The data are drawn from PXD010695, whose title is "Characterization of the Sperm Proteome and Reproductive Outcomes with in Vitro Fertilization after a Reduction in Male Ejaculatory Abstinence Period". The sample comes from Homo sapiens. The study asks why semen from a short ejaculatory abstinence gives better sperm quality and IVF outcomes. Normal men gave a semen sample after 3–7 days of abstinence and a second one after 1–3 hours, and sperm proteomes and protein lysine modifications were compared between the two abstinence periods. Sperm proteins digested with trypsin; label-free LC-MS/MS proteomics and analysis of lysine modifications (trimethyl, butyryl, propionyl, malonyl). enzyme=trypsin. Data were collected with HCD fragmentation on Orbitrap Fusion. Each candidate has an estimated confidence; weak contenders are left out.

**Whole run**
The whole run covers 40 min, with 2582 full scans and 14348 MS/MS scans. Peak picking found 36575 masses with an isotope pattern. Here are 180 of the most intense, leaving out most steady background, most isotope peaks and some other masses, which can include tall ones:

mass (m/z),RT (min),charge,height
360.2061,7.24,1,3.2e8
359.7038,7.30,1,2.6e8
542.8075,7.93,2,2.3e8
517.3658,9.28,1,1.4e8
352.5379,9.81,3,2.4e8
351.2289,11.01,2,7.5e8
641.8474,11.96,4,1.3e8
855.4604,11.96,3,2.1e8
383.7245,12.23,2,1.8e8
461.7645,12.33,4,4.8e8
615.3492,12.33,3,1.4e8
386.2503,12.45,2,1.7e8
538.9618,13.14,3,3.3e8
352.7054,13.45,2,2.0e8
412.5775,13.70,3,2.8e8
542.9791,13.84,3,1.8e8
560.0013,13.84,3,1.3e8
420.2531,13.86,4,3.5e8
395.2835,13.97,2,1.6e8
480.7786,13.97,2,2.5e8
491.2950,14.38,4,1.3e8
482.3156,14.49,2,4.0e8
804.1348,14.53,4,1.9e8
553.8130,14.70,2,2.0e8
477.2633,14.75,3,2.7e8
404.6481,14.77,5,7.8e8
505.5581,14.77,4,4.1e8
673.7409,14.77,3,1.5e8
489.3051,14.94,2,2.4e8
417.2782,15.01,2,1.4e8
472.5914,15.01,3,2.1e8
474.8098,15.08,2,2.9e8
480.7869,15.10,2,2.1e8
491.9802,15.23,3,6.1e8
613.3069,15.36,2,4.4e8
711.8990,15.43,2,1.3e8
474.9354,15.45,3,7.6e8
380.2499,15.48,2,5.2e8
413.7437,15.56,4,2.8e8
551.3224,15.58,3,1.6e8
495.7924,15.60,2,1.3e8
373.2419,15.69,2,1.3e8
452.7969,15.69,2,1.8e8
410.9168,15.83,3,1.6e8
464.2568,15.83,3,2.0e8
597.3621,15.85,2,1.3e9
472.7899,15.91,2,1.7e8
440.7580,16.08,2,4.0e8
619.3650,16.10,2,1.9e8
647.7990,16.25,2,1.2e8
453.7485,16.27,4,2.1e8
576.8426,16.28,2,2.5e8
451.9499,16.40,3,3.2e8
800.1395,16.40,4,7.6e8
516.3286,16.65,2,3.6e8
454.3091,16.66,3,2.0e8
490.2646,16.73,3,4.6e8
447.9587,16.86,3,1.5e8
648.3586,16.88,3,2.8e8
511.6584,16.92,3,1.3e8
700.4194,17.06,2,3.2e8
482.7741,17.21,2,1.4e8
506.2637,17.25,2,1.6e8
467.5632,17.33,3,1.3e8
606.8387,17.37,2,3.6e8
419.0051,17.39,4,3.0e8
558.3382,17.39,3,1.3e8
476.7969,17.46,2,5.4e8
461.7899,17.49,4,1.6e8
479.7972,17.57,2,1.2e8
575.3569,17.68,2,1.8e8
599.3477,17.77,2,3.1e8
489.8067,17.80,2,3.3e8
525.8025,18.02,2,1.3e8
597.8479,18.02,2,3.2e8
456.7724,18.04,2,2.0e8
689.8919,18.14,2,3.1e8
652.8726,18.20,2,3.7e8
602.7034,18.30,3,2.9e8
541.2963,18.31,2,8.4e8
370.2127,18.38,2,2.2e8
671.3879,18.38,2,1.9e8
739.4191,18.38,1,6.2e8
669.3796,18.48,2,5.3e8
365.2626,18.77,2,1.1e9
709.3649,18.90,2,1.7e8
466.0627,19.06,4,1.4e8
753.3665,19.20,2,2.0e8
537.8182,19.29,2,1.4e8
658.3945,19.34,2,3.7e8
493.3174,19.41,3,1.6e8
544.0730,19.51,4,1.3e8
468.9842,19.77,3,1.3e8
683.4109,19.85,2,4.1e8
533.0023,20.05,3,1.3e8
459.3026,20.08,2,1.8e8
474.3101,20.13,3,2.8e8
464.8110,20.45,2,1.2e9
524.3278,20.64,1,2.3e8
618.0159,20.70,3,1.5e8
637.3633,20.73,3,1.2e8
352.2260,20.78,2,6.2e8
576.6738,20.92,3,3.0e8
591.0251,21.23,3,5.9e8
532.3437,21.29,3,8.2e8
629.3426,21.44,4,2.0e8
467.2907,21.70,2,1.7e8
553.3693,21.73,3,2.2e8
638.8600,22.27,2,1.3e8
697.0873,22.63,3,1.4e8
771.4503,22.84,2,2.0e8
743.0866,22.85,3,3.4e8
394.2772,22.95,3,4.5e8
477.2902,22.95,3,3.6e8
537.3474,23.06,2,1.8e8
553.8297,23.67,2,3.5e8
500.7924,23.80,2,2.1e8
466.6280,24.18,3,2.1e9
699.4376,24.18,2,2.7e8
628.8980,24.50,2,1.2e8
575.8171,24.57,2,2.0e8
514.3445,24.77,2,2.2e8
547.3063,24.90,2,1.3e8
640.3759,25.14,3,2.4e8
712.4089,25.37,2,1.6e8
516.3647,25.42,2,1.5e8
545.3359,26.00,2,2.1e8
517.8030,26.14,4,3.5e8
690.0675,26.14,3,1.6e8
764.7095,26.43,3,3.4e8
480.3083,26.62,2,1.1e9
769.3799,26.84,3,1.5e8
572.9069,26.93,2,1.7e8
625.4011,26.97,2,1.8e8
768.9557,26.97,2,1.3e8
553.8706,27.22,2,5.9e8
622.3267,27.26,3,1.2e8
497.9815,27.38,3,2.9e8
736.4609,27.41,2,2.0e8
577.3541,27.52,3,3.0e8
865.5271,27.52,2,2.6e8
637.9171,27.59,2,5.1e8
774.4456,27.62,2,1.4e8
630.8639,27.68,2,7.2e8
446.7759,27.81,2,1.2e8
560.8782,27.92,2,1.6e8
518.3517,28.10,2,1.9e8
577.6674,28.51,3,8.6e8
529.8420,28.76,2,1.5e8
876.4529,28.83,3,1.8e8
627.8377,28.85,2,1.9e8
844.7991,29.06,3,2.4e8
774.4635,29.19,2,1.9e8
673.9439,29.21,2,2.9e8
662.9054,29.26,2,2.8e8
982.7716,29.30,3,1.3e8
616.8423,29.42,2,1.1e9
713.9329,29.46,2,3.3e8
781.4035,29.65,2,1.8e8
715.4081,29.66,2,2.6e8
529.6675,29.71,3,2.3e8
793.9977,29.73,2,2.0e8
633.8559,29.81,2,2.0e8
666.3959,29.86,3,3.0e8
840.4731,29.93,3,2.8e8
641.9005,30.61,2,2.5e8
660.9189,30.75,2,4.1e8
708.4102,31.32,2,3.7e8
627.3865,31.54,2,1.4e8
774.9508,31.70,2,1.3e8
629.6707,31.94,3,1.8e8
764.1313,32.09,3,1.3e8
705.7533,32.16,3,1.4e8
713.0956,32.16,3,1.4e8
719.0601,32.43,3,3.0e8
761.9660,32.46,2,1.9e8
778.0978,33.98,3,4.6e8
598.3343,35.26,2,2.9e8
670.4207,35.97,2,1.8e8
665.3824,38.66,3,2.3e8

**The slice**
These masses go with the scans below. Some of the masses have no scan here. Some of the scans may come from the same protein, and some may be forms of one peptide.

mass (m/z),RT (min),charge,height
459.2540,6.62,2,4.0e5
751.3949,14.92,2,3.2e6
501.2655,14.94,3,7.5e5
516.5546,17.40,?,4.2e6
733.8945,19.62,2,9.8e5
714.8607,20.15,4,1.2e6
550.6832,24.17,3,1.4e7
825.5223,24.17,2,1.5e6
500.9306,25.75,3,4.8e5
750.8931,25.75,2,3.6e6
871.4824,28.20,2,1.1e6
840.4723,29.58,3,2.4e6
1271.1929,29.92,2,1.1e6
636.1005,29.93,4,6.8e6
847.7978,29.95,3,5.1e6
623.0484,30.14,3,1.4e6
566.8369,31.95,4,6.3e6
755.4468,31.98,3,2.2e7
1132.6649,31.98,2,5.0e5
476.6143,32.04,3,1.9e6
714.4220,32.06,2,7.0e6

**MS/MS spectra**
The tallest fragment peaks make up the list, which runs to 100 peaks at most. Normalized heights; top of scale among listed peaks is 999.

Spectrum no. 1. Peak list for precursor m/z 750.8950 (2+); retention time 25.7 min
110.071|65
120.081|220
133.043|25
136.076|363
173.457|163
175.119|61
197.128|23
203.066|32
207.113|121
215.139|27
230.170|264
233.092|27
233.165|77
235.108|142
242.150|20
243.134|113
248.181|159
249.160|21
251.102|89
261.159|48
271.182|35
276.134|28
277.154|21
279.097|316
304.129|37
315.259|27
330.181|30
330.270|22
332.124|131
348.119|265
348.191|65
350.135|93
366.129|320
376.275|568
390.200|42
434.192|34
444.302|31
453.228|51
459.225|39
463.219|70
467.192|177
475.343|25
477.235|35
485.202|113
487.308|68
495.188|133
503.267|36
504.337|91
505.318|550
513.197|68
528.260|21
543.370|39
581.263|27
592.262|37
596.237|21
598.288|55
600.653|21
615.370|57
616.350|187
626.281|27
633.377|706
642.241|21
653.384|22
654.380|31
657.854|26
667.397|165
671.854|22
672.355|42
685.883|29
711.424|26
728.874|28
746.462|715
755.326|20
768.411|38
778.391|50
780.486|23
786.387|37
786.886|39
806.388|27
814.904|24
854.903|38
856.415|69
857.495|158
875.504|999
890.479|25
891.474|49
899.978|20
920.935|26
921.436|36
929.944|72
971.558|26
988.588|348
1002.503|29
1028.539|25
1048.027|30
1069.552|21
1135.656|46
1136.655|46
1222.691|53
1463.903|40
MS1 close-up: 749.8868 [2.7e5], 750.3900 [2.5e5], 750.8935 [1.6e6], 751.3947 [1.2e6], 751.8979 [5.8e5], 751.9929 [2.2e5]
Top hit: YDSFIELQEK[TMT6plex] (0.99)
Peak labels:
imm. F: 120.081
imm. Y: 136.076
internal DS: 203.066
internal SF-28: 207.113
internal IE-28: 215.139
cleaved tag: 230.170
internal FI-28: 233.165
internal SF: 235.108
internal LQ: 242.150
internal IE: 243.134
a2: 251.102
internal FI: 261.159
b2: 279.097
internal SFI-18: 330.181
internal DSF-18: 332.124
b3-18: 348.119
internal SFI: 348.191
internal DSF: 350.135
b3: 366.129
y1: 376.275
internal FIE: 390.200
internal DSFI: 463.219
internal SFIE: 477.235
a4: 485.202
y2-18: 487.308
b4-18: 495.188
y2: 505.318
b4: 513.197
a5: 598.288
y3-18: 615.370
y3-17: 616.350
b5: 626.281
y3: 633.377
y4: 746.462
b6: 755.326
y5-18: 857.495
y5: 875.504
y6-17: 971.558
y6: 988.588
y7: 1135.656
y7 13C: 1136.655
y8: 1222.691

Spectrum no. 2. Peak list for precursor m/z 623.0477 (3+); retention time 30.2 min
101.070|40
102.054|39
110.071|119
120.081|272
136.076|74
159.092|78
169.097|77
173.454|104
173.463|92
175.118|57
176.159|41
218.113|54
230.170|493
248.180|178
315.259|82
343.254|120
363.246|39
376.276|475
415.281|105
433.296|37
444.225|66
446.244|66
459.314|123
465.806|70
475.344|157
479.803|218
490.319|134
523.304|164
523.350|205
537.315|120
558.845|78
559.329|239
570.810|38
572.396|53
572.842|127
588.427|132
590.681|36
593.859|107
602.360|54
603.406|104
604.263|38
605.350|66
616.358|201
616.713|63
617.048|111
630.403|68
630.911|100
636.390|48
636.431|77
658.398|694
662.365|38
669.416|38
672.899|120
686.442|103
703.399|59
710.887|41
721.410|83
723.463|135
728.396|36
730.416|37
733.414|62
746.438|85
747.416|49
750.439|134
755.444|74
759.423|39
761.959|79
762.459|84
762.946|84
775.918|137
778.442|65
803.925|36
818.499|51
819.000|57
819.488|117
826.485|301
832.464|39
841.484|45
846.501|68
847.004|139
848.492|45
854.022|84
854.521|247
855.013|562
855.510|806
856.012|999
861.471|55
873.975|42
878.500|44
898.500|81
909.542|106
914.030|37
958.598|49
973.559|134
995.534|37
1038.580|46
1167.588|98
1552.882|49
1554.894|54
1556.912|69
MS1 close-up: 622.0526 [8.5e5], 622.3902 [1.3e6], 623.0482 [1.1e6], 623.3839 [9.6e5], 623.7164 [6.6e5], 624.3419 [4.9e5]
Top hit: [TMT6plex]-LK[TMT6plex]EEWSLFK[TMT6plex] (0.99)
Peak labels:
imm. E: 102.054
imm. F: 120.081
imm. W: 159.092
cleaved tag: 230.170
a1: 315.259
b1: 343.254
y1: 376.276
b3^2+: 415.281
b4^2+: 479.803
y2: 523.350
b5^2+: 572.842
b6^2+: 616.358
precursor-18^3+: 617.048
y3: 636.431
b7^2+: 672.899
y4: 723.463
b8^2+: 746.438
y8^2+: 762.946
y5: 909.542
b4: 958.598
y6: 1038.580

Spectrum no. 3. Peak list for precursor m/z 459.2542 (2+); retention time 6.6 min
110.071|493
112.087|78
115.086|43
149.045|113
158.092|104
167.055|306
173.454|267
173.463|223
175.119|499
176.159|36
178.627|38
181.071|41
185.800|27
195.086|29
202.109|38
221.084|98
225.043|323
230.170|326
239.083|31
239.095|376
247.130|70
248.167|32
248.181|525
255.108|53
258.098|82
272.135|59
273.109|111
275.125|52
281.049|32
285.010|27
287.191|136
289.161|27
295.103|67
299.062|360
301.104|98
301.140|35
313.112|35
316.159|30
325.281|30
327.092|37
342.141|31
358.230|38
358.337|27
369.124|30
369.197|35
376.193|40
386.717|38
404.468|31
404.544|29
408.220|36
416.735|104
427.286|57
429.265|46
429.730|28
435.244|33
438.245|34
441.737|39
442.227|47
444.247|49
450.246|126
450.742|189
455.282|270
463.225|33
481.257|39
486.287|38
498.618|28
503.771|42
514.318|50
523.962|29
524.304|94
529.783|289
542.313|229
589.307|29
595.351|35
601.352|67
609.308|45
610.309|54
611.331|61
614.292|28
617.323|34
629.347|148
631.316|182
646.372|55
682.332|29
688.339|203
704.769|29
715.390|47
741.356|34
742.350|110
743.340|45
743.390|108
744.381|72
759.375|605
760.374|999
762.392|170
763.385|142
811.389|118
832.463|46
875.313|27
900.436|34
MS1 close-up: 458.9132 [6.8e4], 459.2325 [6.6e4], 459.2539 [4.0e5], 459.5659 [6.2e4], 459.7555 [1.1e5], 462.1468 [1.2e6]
Top hit: [TMT6plex]-GPASSNR (0.95)
Peak labels:
imm. R-17: 112.087
y1-17: 158.092
y1: 175.119
cleaved tag: 230.170
y2-17: 272.135
b1: 287.191
y2: 289.161
y6^2+: 316.159
y3: 376.193
a3: 427.286
precursor-18^2+: 450.246
precursor-17^2+: 450.742
b3: 455.282
y4: 463.225
a4: 514.318
b4-18: 524.304
b4: 542.313
a5: 601.352
b5-18: 611.331
y6-17: 614.292
b5: 629.347
y6: 631.316
a6: 715.390
b6: 743.390

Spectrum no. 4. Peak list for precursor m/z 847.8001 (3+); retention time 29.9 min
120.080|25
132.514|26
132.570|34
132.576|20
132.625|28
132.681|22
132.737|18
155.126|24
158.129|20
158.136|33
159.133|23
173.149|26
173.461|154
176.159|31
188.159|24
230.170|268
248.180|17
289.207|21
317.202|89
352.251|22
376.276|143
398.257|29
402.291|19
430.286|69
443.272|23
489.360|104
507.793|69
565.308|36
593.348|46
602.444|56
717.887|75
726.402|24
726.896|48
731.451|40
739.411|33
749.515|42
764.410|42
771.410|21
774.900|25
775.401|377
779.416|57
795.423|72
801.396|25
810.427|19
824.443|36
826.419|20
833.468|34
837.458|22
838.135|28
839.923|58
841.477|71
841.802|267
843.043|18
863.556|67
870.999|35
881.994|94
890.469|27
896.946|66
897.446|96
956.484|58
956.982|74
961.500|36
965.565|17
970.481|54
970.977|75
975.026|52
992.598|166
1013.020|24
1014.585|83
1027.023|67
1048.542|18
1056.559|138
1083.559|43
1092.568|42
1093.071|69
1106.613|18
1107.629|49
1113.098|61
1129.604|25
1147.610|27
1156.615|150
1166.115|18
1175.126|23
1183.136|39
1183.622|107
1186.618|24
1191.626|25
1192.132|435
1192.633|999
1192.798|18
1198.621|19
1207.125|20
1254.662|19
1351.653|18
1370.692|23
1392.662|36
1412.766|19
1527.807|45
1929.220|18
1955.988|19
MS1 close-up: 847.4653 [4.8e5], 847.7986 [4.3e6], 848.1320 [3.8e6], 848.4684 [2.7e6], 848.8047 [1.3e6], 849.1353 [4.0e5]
Top hit: [TMT6plex]-SIYGEK[TMT6plex]FEDENFILK[TMT6plex] with a sodium ion in place of a proton (+21.982 Da); the site is not settled (0.90)
Peak labels:
imm. F: 120.080
cleaved tag: 230.170
a1: 289.207
b1: 317.202
y1: 376.276
a2: 402.291
b2: 430.286
y2: 489.360
y6^2+: 507.793
y7^2+: 565.308
b3: 593.348
y3: 602.444
y4: 749.515
b9^2+: 764.410
b5: 779.416
b10^2+: 839.923
precursor-18^3+: 841.802
y5: 863.556
y10^2+: 881.994
b11^2+: 896.946
b11^2+ 13C: 897.446
b12^2+: 970.481
b12^2+ 13C: 970.977
y12^2+: 975.026
y6: 1014.585
b13^2+: 1027.023
y13^2+: 1056.559
b14^2+: 1083.559
y14^2+: 1113.098
y7: 1129.604
b9: 1527.807

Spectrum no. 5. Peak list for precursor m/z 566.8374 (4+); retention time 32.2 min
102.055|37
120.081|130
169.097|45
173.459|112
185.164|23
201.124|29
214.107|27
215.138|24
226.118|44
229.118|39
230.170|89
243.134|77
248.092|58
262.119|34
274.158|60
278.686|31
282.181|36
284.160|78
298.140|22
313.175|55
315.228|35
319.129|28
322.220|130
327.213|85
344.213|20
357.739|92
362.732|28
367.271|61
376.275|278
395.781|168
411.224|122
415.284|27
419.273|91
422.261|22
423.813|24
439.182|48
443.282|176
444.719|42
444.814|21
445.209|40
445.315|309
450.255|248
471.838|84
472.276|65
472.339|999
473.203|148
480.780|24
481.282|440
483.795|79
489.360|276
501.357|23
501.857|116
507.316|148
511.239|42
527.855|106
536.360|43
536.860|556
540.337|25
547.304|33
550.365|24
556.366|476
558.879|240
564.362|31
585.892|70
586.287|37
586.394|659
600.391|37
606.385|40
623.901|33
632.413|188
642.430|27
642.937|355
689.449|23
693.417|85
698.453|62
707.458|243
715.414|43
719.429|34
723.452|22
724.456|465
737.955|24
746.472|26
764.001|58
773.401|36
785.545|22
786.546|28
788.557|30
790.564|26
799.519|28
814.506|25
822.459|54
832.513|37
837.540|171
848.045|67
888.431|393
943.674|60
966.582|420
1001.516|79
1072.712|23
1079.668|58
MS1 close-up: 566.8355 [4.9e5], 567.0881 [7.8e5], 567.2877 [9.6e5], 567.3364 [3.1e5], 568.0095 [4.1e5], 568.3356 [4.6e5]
Top hit: [TMT6plex]-GYPPEDIFNLVGK[TMT6plex]K[TMT6plex] (0.99)
Peak labels:
imm. E: 102.055
imm. F: 120.081
cleaved tag: 230.170
y2^2+: 367.271
y1: 376.275
y3^2+: 395.781
a2: 422.261
internal PPED: 439.182
y4^2+: 445.315
b2: 450.255
y5^2+: 501.857
b3: 547.304
y6-17^2+: 550.365
y6^2+: 558.879
y7-17^2+: 623.901
y7^2+: 632.413
y9-17^2+: 737.955
y9^2+: 746.472
b5: 773.401
b6: 888.431
b7: 1001.516

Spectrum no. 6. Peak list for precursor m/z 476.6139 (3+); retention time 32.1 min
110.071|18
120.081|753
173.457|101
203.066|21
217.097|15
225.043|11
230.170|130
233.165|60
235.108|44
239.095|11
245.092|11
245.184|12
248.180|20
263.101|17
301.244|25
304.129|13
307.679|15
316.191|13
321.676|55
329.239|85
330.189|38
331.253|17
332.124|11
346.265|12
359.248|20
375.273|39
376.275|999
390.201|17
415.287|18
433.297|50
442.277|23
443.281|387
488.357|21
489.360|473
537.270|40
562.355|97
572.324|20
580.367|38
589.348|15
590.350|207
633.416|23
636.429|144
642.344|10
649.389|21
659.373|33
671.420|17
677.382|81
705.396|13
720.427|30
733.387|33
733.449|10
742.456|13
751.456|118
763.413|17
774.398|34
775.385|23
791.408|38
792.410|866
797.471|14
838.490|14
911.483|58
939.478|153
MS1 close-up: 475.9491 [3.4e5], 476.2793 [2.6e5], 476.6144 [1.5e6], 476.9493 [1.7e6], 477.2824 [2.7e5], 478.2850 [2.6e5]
Top hit: [TMT6plex]-VNFSDFIK[TMT6plex] (0.99)
Peak labels:
imm. F: 120.081
internal SD: 203.066
internal FS-18: 217.097
cleaved tag: 230.170
internal FS: 235.108
y2^2+: 245.184
internal DF: 263.101
a1: 301.244
b1: 329.239
y1-17: 359.248
y1: 376.275
a2: 415.287
b2: 443.281
y2: 489.360
a3: 562.355
b3: 590.350
y3: 636.429
a4: 649.389
b4-18: 659.373
b4: 677.382
y4-18: 733.449
y4: 751.456
b5-18: 774.398
b5-17: 775.385
b5: 792.410
y5: 838.490
a6: 911.483
b6: 939.478

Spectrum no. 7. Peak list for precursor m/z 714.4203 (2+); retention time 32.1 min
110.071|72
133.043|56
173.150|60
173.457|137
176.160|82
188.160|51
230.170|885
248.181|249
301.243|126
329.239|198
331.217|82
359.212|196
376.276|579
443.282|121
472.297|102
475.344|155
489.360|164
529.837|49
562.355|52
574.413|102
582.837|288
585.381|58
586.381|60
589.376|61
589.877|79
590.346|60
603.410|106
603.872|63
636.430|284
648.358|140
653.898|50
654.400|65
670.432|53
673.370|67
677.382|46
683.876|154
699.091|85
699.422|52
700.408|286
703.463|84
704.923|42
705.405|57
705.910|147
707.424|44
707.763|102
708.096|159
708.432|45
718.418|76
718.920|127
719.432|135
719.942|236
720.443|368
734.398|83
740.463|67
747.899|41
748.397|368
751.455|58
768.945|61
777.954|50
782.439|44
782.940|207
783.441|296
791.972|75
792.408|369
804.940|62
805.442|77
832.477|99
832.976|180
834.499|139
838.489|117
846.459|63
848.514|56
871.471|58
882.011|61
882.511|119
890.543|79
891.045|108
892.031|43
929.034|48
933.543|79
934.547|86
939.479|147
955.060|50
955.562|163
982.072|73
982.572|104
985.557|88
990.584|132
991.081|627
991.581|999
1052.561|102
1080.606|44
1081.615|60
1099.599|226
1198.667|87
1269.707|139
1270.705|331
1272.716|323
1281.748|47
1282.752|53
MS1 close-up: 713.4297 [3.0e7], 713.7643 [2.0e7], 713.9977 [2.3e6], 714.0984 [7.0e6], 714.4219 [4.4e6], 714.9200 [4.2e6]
Same neutral mass as scan 6, in a different charge state and at about the same time. Recurring here: that scan's b4, b5, b6, y1, y2, y3, y4 and y5.
Top hit: [TMT6plex]-VNFSDFIK[TMT6plex] (0.99)
Peak labels:
cleaved tag: 230.170
a1: 301.243
b1: 329.239
y1: 376.276
b2: 443.282
y2: 489.360
a3: 562.355
b3: 590.346
y3: 636.430
b4: 677.382
precursor-17^2+: 705.910
y4: 751.455
b5: 792.408
y5: 838.489
b6: 939.479
y6: 985.557
b7: 1052.561
y7: 1099.599
Likely also present: [TMT6plex]-EILDK[TMT6plex]FTEEVVK[TMT6plex] (3+), giving b2 472.297, y2 475.344, y3 574.413, b3 585.381, b4 700.408, y6 933.543, y7 1080.606

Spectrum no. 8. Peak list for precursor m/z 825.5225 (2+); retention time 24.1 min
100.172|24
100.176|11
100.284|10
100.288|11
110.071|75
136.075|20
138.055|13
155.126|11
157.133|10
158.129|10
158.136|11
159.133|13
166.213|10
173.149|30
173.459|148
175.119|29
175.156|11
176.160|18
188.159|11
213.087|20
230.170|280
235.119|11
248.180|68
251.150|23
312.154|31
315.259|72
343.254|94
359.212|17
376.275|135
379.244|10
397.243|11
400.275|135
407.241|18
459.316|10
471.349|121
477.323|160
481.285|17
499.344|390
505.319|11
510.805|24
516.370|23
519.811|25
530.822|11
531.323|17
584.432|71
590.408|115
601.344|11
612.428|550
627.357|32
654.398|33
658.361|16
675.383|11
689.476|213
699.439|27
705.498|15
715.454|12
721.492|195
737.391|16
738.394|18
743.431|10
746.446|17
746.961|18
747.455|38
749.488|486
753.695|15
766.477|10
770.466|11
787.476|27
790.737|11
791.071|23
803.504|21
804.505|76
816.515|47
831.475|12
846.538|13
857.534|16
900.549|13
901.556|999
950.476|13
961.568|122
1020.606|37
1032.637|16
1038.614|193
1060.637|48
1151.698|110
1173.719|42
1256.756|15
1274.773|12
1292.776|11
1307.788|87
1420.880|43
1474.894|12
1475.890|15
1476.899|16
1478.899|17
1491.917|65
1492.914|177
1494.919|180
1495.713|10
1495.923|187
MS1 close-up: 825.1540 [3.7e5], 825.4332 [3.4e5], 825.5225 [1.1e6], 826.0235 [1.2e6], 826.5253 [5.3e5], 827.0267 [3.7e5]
Top hit: [TMT6plex]-LGVLHPDVITK[TMT6plex] (0.99)
Peak labels:
imm. H: 110.071
internal PD: 213.087
cleaved tag: 230.170
internal HP: 235.119
internal LH: 251.150
internal PDV: 312.154
a1: 315.259
b1: 343.254
y1: 376.275
b2: 400.275
internal GVLH: 407.241
y2-18: 459.316
a3: 471.349
y2: 477.323
b7^2+: 481.285
b3: 499.344
y7-18^2+: 510.805
y7^2+: 519.811
b8^2+: 530.822
a4: 584.432
y3: 590.408
b4: 612.428
y10^2+: 654.398
y4: 689.476
a5: 721.492
b5: 749.488
y5-17: 787.476
y5: 804.505
precursor-18^2+: 816.515
b6: 846.538
y6: 901.556
b7: 961.568
y7-18: 1020.606
a8: 1032.637
y7: 1038.614
b8: 1060.637
y8: 1151.698
b9: 1173.719
b10-18: 1256.756
b10: 1274.773
y10: 1307.788

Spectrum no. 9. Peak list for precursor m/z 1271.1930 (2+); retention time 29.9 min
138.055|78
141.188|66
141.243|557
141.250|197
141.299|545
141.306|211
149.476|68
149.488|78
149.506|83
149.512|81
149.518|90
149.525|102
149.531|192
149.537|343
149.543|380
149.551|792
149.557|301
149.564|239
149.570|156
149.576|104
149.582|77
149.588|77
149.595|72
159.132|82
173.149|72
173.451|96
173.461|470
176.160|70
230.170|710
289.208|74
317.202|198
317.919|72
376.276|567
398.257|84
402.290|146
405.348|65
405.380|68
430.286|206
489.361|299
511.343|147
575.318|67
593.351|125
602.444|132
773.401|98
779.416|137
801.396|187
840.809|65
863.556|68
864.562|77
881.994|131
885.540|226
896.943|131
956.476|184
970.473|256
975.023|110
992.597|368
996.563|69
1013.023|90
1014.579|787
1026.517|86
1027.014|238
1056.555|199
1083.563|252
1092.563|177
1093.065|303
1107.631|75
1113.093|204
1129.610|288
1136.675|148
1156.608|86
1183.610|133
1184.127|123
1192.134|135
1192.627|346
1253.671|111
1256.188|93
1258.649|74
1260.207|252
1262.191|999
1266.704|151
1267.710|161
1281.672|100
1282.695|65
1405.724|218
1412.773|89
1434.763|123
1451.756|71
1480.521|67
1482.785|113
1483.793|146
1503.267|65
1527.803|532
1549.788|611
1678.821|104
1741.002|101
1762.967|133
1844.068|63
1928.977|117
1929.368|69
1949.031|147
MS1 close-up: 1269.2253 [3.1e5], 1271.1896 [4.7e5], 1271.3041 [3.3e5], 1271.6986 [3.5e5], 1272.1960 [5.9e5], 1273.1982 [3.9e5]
The same neutral mass as scan 4, in a different charge state and at about the same time. Recurring here: that scan's y3, y5, y6, y7, y10^2+, y12^2+, y13^2+ and y14^2+.
Top hit: [TMT6plex]-SIYGEK[TMT6plex]FEDENFILK[TMT6plex] + a sodium ion in place of a proton (+21.982 Da) (site open) (0.90)
Peak labels:
cleaved tag: 230.170
a1: 289.208
b1: 317.202
y1: 376.276
a2: 402.290
b2: 430.286
y2: 489.361
b3: 593.351
y3: 602.444
b5: 779.416
y5: 863.556
y10^2+: 881.994
b11^2+: 896.943
b12^2+: 970.473
y12^2+: 975.023
y6-18: 996.563
y6: 1014.579
b13^2+: 1027.014
y13^2+: 1056.555
b14^2+: 1083.563
y14^2+: 1113.093
y7: 1129.610
b6: 1136.675
y8: 1258.649
precursor-18^2+: 1262.191
b7-17: 1266.704
b7-17 13C: 1267.710
y9: 1405.724
b8: 1412.773
b9: 1527.803
b10: 1678.821
y10: 1762.967
y12: 1949.031

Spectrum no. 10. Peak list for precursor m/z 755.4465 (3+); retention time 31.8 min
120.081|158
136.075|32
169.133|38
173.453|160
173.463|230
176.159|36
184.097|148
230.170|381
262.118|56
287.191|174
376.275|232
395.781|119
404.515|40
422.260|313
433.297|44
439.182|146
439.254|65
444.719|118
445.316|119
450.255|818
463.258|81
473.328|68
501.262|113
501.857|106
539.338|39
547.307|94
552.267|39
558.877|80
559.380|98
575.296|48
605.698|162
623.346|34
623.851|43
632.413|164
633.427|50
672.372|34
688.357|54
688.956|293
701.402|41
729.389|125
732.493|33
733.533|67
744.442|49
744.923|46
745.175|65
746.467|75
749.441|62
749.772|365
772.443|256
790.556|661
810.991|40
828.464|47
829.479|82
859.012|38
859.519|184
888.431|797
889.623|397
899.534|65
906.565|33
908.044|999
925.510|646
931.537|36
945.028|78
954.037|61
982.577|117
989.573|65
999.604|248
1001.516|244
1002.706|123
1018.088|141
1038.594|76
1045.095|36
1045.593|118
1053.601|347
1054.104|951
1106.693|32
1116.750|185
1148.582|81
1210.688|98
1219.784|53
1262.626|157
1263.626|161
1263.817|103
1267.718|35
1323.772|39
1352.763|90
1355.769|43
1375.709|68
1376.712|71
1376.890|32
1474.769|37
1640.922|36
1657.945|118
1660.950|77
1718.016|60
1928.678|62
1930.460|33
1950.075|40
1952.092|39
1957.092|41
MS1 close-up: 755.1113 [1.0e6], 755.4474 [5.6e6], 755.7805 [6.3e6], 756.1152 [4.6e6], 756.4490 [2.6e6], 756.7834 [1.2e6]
Same neutral mass as scan 5, at another charge and at about the same time. The peaks in common include that scan's b7, y1, y3^2+, y4^2+, y5^2+, y6^2+, y7^2+ and y9^2+.
Top hit: [TMT6plex]-GYPPEDIFNLVGK[TMT6plex]K[TMT6plex] (0.99)
Peak labels:
imm. F: 120.081
imm. Y: 136.075
cleaved tag: 230.170
internal FN: 262.118
b1: 287.191
y1: 376.275
y3^2+: 395.781
a2: 422.260
internal PPED: 439.182
y4^2+: 445.316
b2: 450.255
y5^2+: 501.857
b3: 547.307
internal PPEDI: 552.267
y6^2+: 558.877
y6^2+ 13C: 559.380
y12^3+: 605.698
y7^2+: 632.413
y8^2+: 688.956
y2: 733.533
y9^2+: 746.467
precursor-18^3+: 749.441
precursor-17^3+: 749.772
y3: 790.556
y10^2+: 810.991
y11^2+: 859.519
b6: 888.431
y4: 889.623
y12-17^2+: 899.534
y12^2+: 908.044
b13^2+: 945.028
y13^2+: 989.573
b7: 1001.516
y5: 1002.706
y6: 1116.750
b8: 1148.582
b9: 1262.626
b9 13C: 1263.626
y7: 1263.817
b10: 1375.709
b10 13C: 1376.712
y8: 1376.890
b11: 1474.769
y11: 1718.016

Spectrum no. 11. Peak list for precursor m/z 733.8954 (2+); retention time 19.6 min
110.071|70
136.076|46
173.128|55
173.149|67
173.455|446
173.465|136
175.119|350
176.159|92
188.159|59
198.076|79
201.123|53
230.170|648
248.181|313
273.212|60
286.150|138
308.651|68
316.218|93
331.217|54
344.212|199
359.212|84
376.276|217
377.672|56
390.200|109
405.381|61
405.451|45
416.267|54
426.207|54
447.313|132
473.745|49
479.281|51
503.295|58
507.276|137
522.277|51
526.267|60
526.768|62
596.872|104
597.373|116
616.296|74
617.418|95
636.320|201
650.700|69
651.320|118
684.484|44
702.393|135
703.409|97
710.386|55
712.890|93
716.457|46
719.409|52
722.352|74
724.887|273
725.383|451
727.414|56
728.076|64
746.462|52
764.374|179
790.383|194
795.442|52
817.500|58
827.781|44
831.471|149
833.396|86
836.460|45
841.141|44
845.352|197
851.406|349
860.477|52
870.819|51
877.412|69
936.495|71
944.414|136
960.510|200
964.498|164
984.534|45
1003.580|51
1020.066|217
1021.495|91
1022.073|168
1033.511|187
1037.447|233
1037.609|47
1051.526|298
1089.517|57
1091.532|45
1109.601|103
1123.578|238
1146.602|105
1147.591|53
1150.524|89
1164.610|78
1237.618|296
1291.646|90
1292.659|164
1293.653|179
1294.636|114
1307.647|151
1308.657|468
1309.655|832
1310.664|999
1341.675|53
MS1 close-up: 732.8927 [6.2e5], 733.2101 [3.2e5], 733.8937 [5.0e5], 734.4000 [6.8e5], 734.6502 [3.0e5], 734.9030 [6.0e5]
Top hit: [TMT6plex]-NYEQSLSIQR (0.99)
Peak labels:
imm. Y: 136.076
y1: 175.119
cleaved tag: 230.170
y2-17: 286.150
a1: 316.218
b1: 344.212
y3: 416.267
a2: 479.281
y4: 503.295
b2: 507.276
b3: 636.320
y6: 703.409
precursor-18^2+: 724.887
precursor-17^2+: 725.383
b4: 764.374
y7: 831.471
b5-18: 833.396
b5: 851.406
a6: 936.495
y8: 960.510
b6: 964.498
b7-18: 1033.511
b7: 1051.526
y9: 1123.578
b8-18: 1146.602
b8-17: 1147.591
b8: 1164.610
b9: 1292.659
b9 13C: 1293.653
Likely also present: [TMT6plex]-EYEAEGIAK[TMT6plex] (2+), giving y1 376.276, y2 447.313, b2 522.277, y4 617.418, b3 651.320, b4 722.352, y5 746.462, y6 817.500, y8 1109.601

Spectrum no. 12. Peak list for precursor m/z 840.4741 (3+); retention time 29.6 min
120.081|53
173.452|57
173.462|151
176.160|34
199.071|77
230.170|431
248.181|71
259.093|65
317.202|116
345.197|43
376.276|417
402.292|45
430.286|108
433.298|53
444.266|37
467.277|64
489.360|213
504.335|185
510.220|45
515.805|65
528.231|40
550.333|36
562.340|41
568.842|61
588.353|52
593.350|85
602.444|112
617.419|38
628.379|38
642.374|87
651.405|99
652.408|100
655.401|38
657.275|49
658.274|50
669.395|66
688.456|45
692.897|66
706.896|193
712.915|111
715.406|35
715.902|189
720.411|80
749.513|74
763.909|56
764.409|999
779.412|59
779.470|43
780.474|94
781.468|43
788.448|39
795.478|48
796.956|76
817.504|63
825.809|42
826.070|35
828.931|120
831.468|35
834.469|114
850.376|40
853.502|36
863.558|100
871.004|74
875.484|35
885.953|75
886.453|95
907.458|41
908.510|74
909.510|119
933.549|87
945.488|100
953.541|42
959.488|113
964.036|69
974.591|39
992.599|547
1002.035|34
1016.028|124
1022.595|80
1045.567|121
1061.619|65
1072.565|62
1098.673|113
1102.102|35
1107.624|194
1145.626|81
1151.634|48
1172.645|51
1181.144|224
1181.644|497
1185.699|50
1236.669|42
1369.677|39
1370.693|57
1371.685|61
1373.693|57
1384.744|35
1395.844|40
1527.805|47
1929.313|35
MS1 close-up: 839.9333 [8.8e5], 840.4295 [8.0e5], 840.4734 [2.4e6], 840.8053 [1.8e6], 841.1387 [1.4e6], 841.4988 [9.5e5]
Relative to scan 9, the neutral mass is about 21.97 Da lighter. Recurring here: scan 9's b2, b3, b5, b9, y1, y2, y3 and y5. Shifted by that mass, divided by the ion's charge: scan 9's b11^2+ to 885.953, b12^2+ to 959.488, b13^2+ to 1016.028, b14^2+ to 1072.565, y6 to 992.599.
Top hit: [TMT6plex]-SIYGEK[TMT6plex]FEDENFILK[TMT6plex] (0.99)
Peak labels:
imm. F: 120.081
cleaved tag: 230.170
b1: 317.202
y1: 376.276
a2: 402.292
b2: 430.286
y2: 489.360
b6^2+: 568.842
b3: 593.350
y3: 602.444
b7^2+: 642.374
b8^2+: 706.896
y4: 749.513
b9^2+: 764.409
b5: 779.412
b10^2+: 828.931
precursor-18^3+: 834.469
y5: 863.558
y10^2+: 871.004
b11^2+: 885.953
b11^2+ 13C: 886.453
b12^2+: 959.488
y12^2+: 964.036
y6-18: 974.591
y6: 992.599
b13^2+: 1016.028
y13^2+: 1045.567
b14^2+: 1072.565
y14^2+: 1102.102
y7: 1107.624
y8: 1236.669
b9: 1527.805

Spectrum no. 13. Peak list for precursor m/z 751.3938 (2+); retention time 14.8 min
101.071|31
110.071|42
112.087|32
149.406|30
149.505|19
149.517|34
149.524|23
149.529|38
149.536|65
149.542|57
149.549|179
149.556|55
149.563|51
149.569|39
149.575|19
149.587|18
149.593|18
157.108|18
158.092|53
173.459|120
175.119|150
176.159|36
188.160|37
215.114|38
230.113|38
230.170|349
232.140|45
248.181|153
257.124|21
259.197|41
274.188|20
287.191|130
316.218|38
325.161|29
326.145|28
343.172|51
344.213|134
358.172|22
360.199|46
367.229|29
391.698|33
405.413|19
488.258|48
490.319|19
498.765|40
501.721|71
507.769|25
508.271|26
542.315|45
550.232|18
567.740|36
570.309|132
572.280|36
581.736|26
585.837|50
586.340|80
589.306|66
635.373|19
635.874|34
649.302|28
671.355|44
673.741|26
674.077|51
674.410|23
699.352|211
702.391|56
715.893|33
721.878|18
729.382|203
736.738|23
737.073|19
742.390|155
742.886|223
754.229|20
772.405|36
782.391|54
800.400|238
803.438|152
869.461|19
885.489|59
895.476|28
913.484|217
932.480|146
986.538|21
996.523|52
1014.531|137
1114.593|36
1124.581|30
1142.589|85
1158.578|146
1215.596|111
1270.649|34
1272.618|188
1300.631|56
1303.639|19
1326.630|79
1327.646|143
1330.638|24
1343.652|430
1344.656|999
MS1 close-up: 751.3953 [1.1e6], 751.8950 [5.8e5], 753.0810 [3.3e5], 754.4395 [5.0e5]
Top hit: [TMT6plex]-GGPEETITQQGR (0.99)
Peak labels:
imm. Q: 101.071
imm. R-17: 112.087
y1-18: 157.108
y1-17: 158.092
y1: 175.119
y2-17: 215.114
internal TQ: 230.113
cleaved tag: 230.170
y2: 232.140
internal QQ: 257.124
a1: 259.197
b1: 287.191
a2: 316.218
y3-17: 343.172
b2: 344.213
internal TQQ: 358.172
y3: 360.199
y4: 488.258
a4: 542.315
b4: 570.309
y5-17: 572.280
y5: 589.306
a5: 671.355
b5: 699.352
y6: 702.391
precursor-18^2+: 742.390
precursor-17^2+: 742.886
a6: 772.405
b6-18: 782.391
b6: 800.400
y7: 803.438
a7: 885.489
b7-18: 895.476
b7: 913.484
y8: 932.480
a8: 986.538
b8-18: 996.523
b8: 1014.531
a9: 1114.593
b9-18: 1124.581
b9: 1142.589
y10: 1158.578
y11: 1215.596
b10: 1270.649

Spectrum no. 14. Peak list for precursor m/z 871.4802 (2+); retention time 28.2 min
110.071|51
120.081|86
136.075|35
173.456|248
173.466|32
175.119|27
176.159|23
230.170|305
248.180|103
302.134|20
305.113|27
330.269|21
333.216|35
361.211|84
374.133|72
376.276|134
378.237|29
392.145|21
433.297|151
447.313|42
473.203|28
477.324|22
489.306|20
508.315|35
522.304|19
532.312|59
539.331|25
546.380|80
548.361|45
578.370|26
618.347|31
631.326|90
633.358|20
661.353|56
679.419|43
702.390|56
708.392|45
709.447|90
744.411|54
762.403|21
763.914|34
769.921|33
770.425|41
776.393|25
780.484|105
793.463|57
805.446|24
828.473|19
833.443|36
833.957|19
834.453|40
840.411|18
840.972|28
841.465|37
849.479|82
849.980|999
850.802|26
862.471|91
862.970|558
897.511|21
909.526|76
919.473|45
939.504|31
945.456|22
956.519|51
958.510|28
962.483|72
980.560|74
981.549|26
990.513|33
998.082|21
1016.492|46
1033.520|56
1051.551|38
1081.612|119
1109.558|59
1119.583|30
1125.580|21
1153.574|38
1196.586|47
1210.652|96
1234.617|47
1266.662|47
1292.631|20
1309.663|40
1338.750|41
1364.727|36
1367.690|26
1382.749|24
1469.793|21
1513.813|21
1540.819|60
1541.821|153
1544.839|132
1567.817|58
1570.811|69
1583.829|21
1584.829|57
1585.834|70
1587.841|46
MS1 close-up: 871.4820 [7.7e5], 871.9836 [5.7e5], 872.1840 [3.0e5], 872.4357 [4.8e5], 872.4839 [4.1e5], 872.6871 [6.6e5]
Top hit: no peptide assigned

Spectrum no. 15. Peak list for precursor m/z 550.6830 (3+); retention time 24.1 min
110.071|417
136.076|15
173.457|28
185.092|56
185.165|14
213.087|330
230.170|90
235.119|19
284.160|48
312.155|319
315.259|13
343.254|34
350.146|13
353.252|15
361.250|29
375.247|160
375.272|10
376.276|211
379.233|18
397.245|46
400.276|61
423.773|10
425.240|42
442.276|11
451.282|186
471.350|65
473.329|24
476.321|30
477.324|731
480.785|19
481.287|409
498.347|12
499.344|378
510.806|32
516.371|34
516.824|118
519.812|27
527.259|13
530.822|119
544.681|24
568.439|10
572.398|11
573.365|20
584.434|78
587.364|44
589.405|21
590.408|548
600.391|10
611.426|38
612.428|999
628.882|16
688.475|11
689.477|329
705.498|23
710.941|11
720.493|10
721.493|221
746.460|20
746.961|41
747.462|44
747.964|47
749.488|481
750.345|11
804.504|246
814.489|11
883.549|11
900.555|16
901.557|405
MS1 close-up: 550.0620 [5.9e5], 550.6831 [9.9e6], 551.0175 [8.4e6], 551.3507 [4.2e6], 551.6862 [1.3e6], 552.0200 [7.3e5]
Same neutral mass as scan 8, in a different charge state and at about the same time. Shared peaks include scan 8's b8^2+, y1, y2, y3, y4, y5, y6 and y7^2+.
Top hit: [TMT6plex]-LGVLHPDVITK[TMT6plex] (0.99)
Peak labels:
imm. H: 110.071
internal PD-28: 185.092
internal PD: 213.087
cleaved tag: 230.170
internal HP: 235.119
internal PDV: 312.155
a1: 315.259
b1: 343.254
internal HPD: 350.146
b5^2+: 375.247
y1: 376.276
b2: 400.276
b6^2+: 423.773
internal PDVI: 425.240
y6-18^2+: 442.276
y6^2+: 451.282
a3: 471.350
y2: 477.324
b7^2+: 481.287
b3: 499.344
y7-18^2+: 510.806
y7^2+: 519.812
b8^2+: 530.822
precursor-18^3+: 544.681
y3-18: 572.398
a4: 584.434
b9^2+: 587.364
y3: 590.408
b4: 612.428
b10-18^2+: 628.882
y4: 689.477
a5: 721.493
b5: 749.488
y5: 804.504
y6-18: 883.549
y6: 901.557

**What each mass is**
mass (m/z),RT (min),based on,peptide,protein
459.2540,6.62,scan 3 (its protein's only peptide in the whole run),[TMT6plex]-GPASSNR,POLR2M (rests on one peptide)
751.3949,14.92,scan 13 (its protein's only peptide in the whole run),[TMT6plex]-GGPEETITQQGR,SARG (rests on one peptide)
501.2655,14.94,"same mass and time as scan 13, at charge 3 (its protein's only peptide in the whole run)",[TMT6plex]-GGPEETITQQGR,SARG (rests on one peptide)
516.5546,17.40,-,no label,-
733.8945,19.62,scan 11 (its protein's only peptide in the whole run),[TMT6plex]-NYEQSLSIQR,CCDC150 (rests on one peptide)
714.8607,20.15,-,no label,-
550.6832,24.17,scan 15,[TMT6plex]-LGVLHPDVITK[TMT6plex],FARSB
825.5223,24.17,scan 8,[TMT6plex]-LGVLHPDVITK[TMT6plex],FARSB
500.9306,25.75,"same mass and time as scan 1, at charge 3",YDSFIELQEK[TMT6plex],FARSB
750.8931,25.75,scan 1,YDSFIELQEK[TMT6plex],FARSB
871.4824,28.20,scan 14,no label,-
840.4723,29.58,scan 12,[TMT6plex]-SIYGEK[TMT6plex]FEDENFILK[TMT6plex],PPIA
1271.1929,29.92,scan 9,[TMT6plex]-SIYGEK[TMT6plex]FEDENFILK[TMT6plex] with a sodium ion in place of a proton (+21.982 Da) (unlocalised),PPIA
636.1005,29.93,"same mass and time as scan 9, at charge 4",[TMT6plex]-SIYGEK[TMT6plex]FEDENFILK[TMT6plex] with a sodium ion in place of a proton (+21.982 Da); the site is not settled,PPIA
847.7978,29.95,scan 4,"[TMT6plex]-SIYGEK[TMT6plex]FEDENFILK[TMT6plex], carrying a sodium ion in place of a proton (+21.982 Da) at an undetermined site",PPIA
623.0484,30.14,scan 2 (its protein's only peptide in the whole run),[TMT6plex]-LK[TMT6plex]EEWSLFK[TMT6plex],SSX2IP (rests on one peptide)
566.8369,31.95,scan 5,[TMT6plex]-GYPPEDIFNLVGK[TMT6plex]K[TMT6plex],NANS
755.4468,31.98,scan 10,[TMT6plex]-GYPPEDIFNLVGK[TMT6plex]K[TMT6plex],NANS
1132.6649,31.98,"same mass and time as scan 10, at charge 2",[TMT6plex]-GYPPEDIFNLVGK[TMT6plex]K[TMT6plex],NANS
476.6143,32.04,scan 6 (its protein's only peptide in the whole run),[TMT6plex]-VNFSDFIK[TMT6plex],EFCAB3 (rests on one peptide)
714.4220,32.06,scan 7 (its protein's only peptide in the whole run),[TMT6plex]-VNFSDFIK[TMT6plex],EFCAB3 (rests on one peptide)

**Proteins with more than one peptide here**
- Scans 1, 8 and 15: 2 peptides of Phenylalanine--tRNA ligase beta subunit (FARSB, Q9NSD9). These scans cover residues 136-145 and 561-571 of its 589 residues.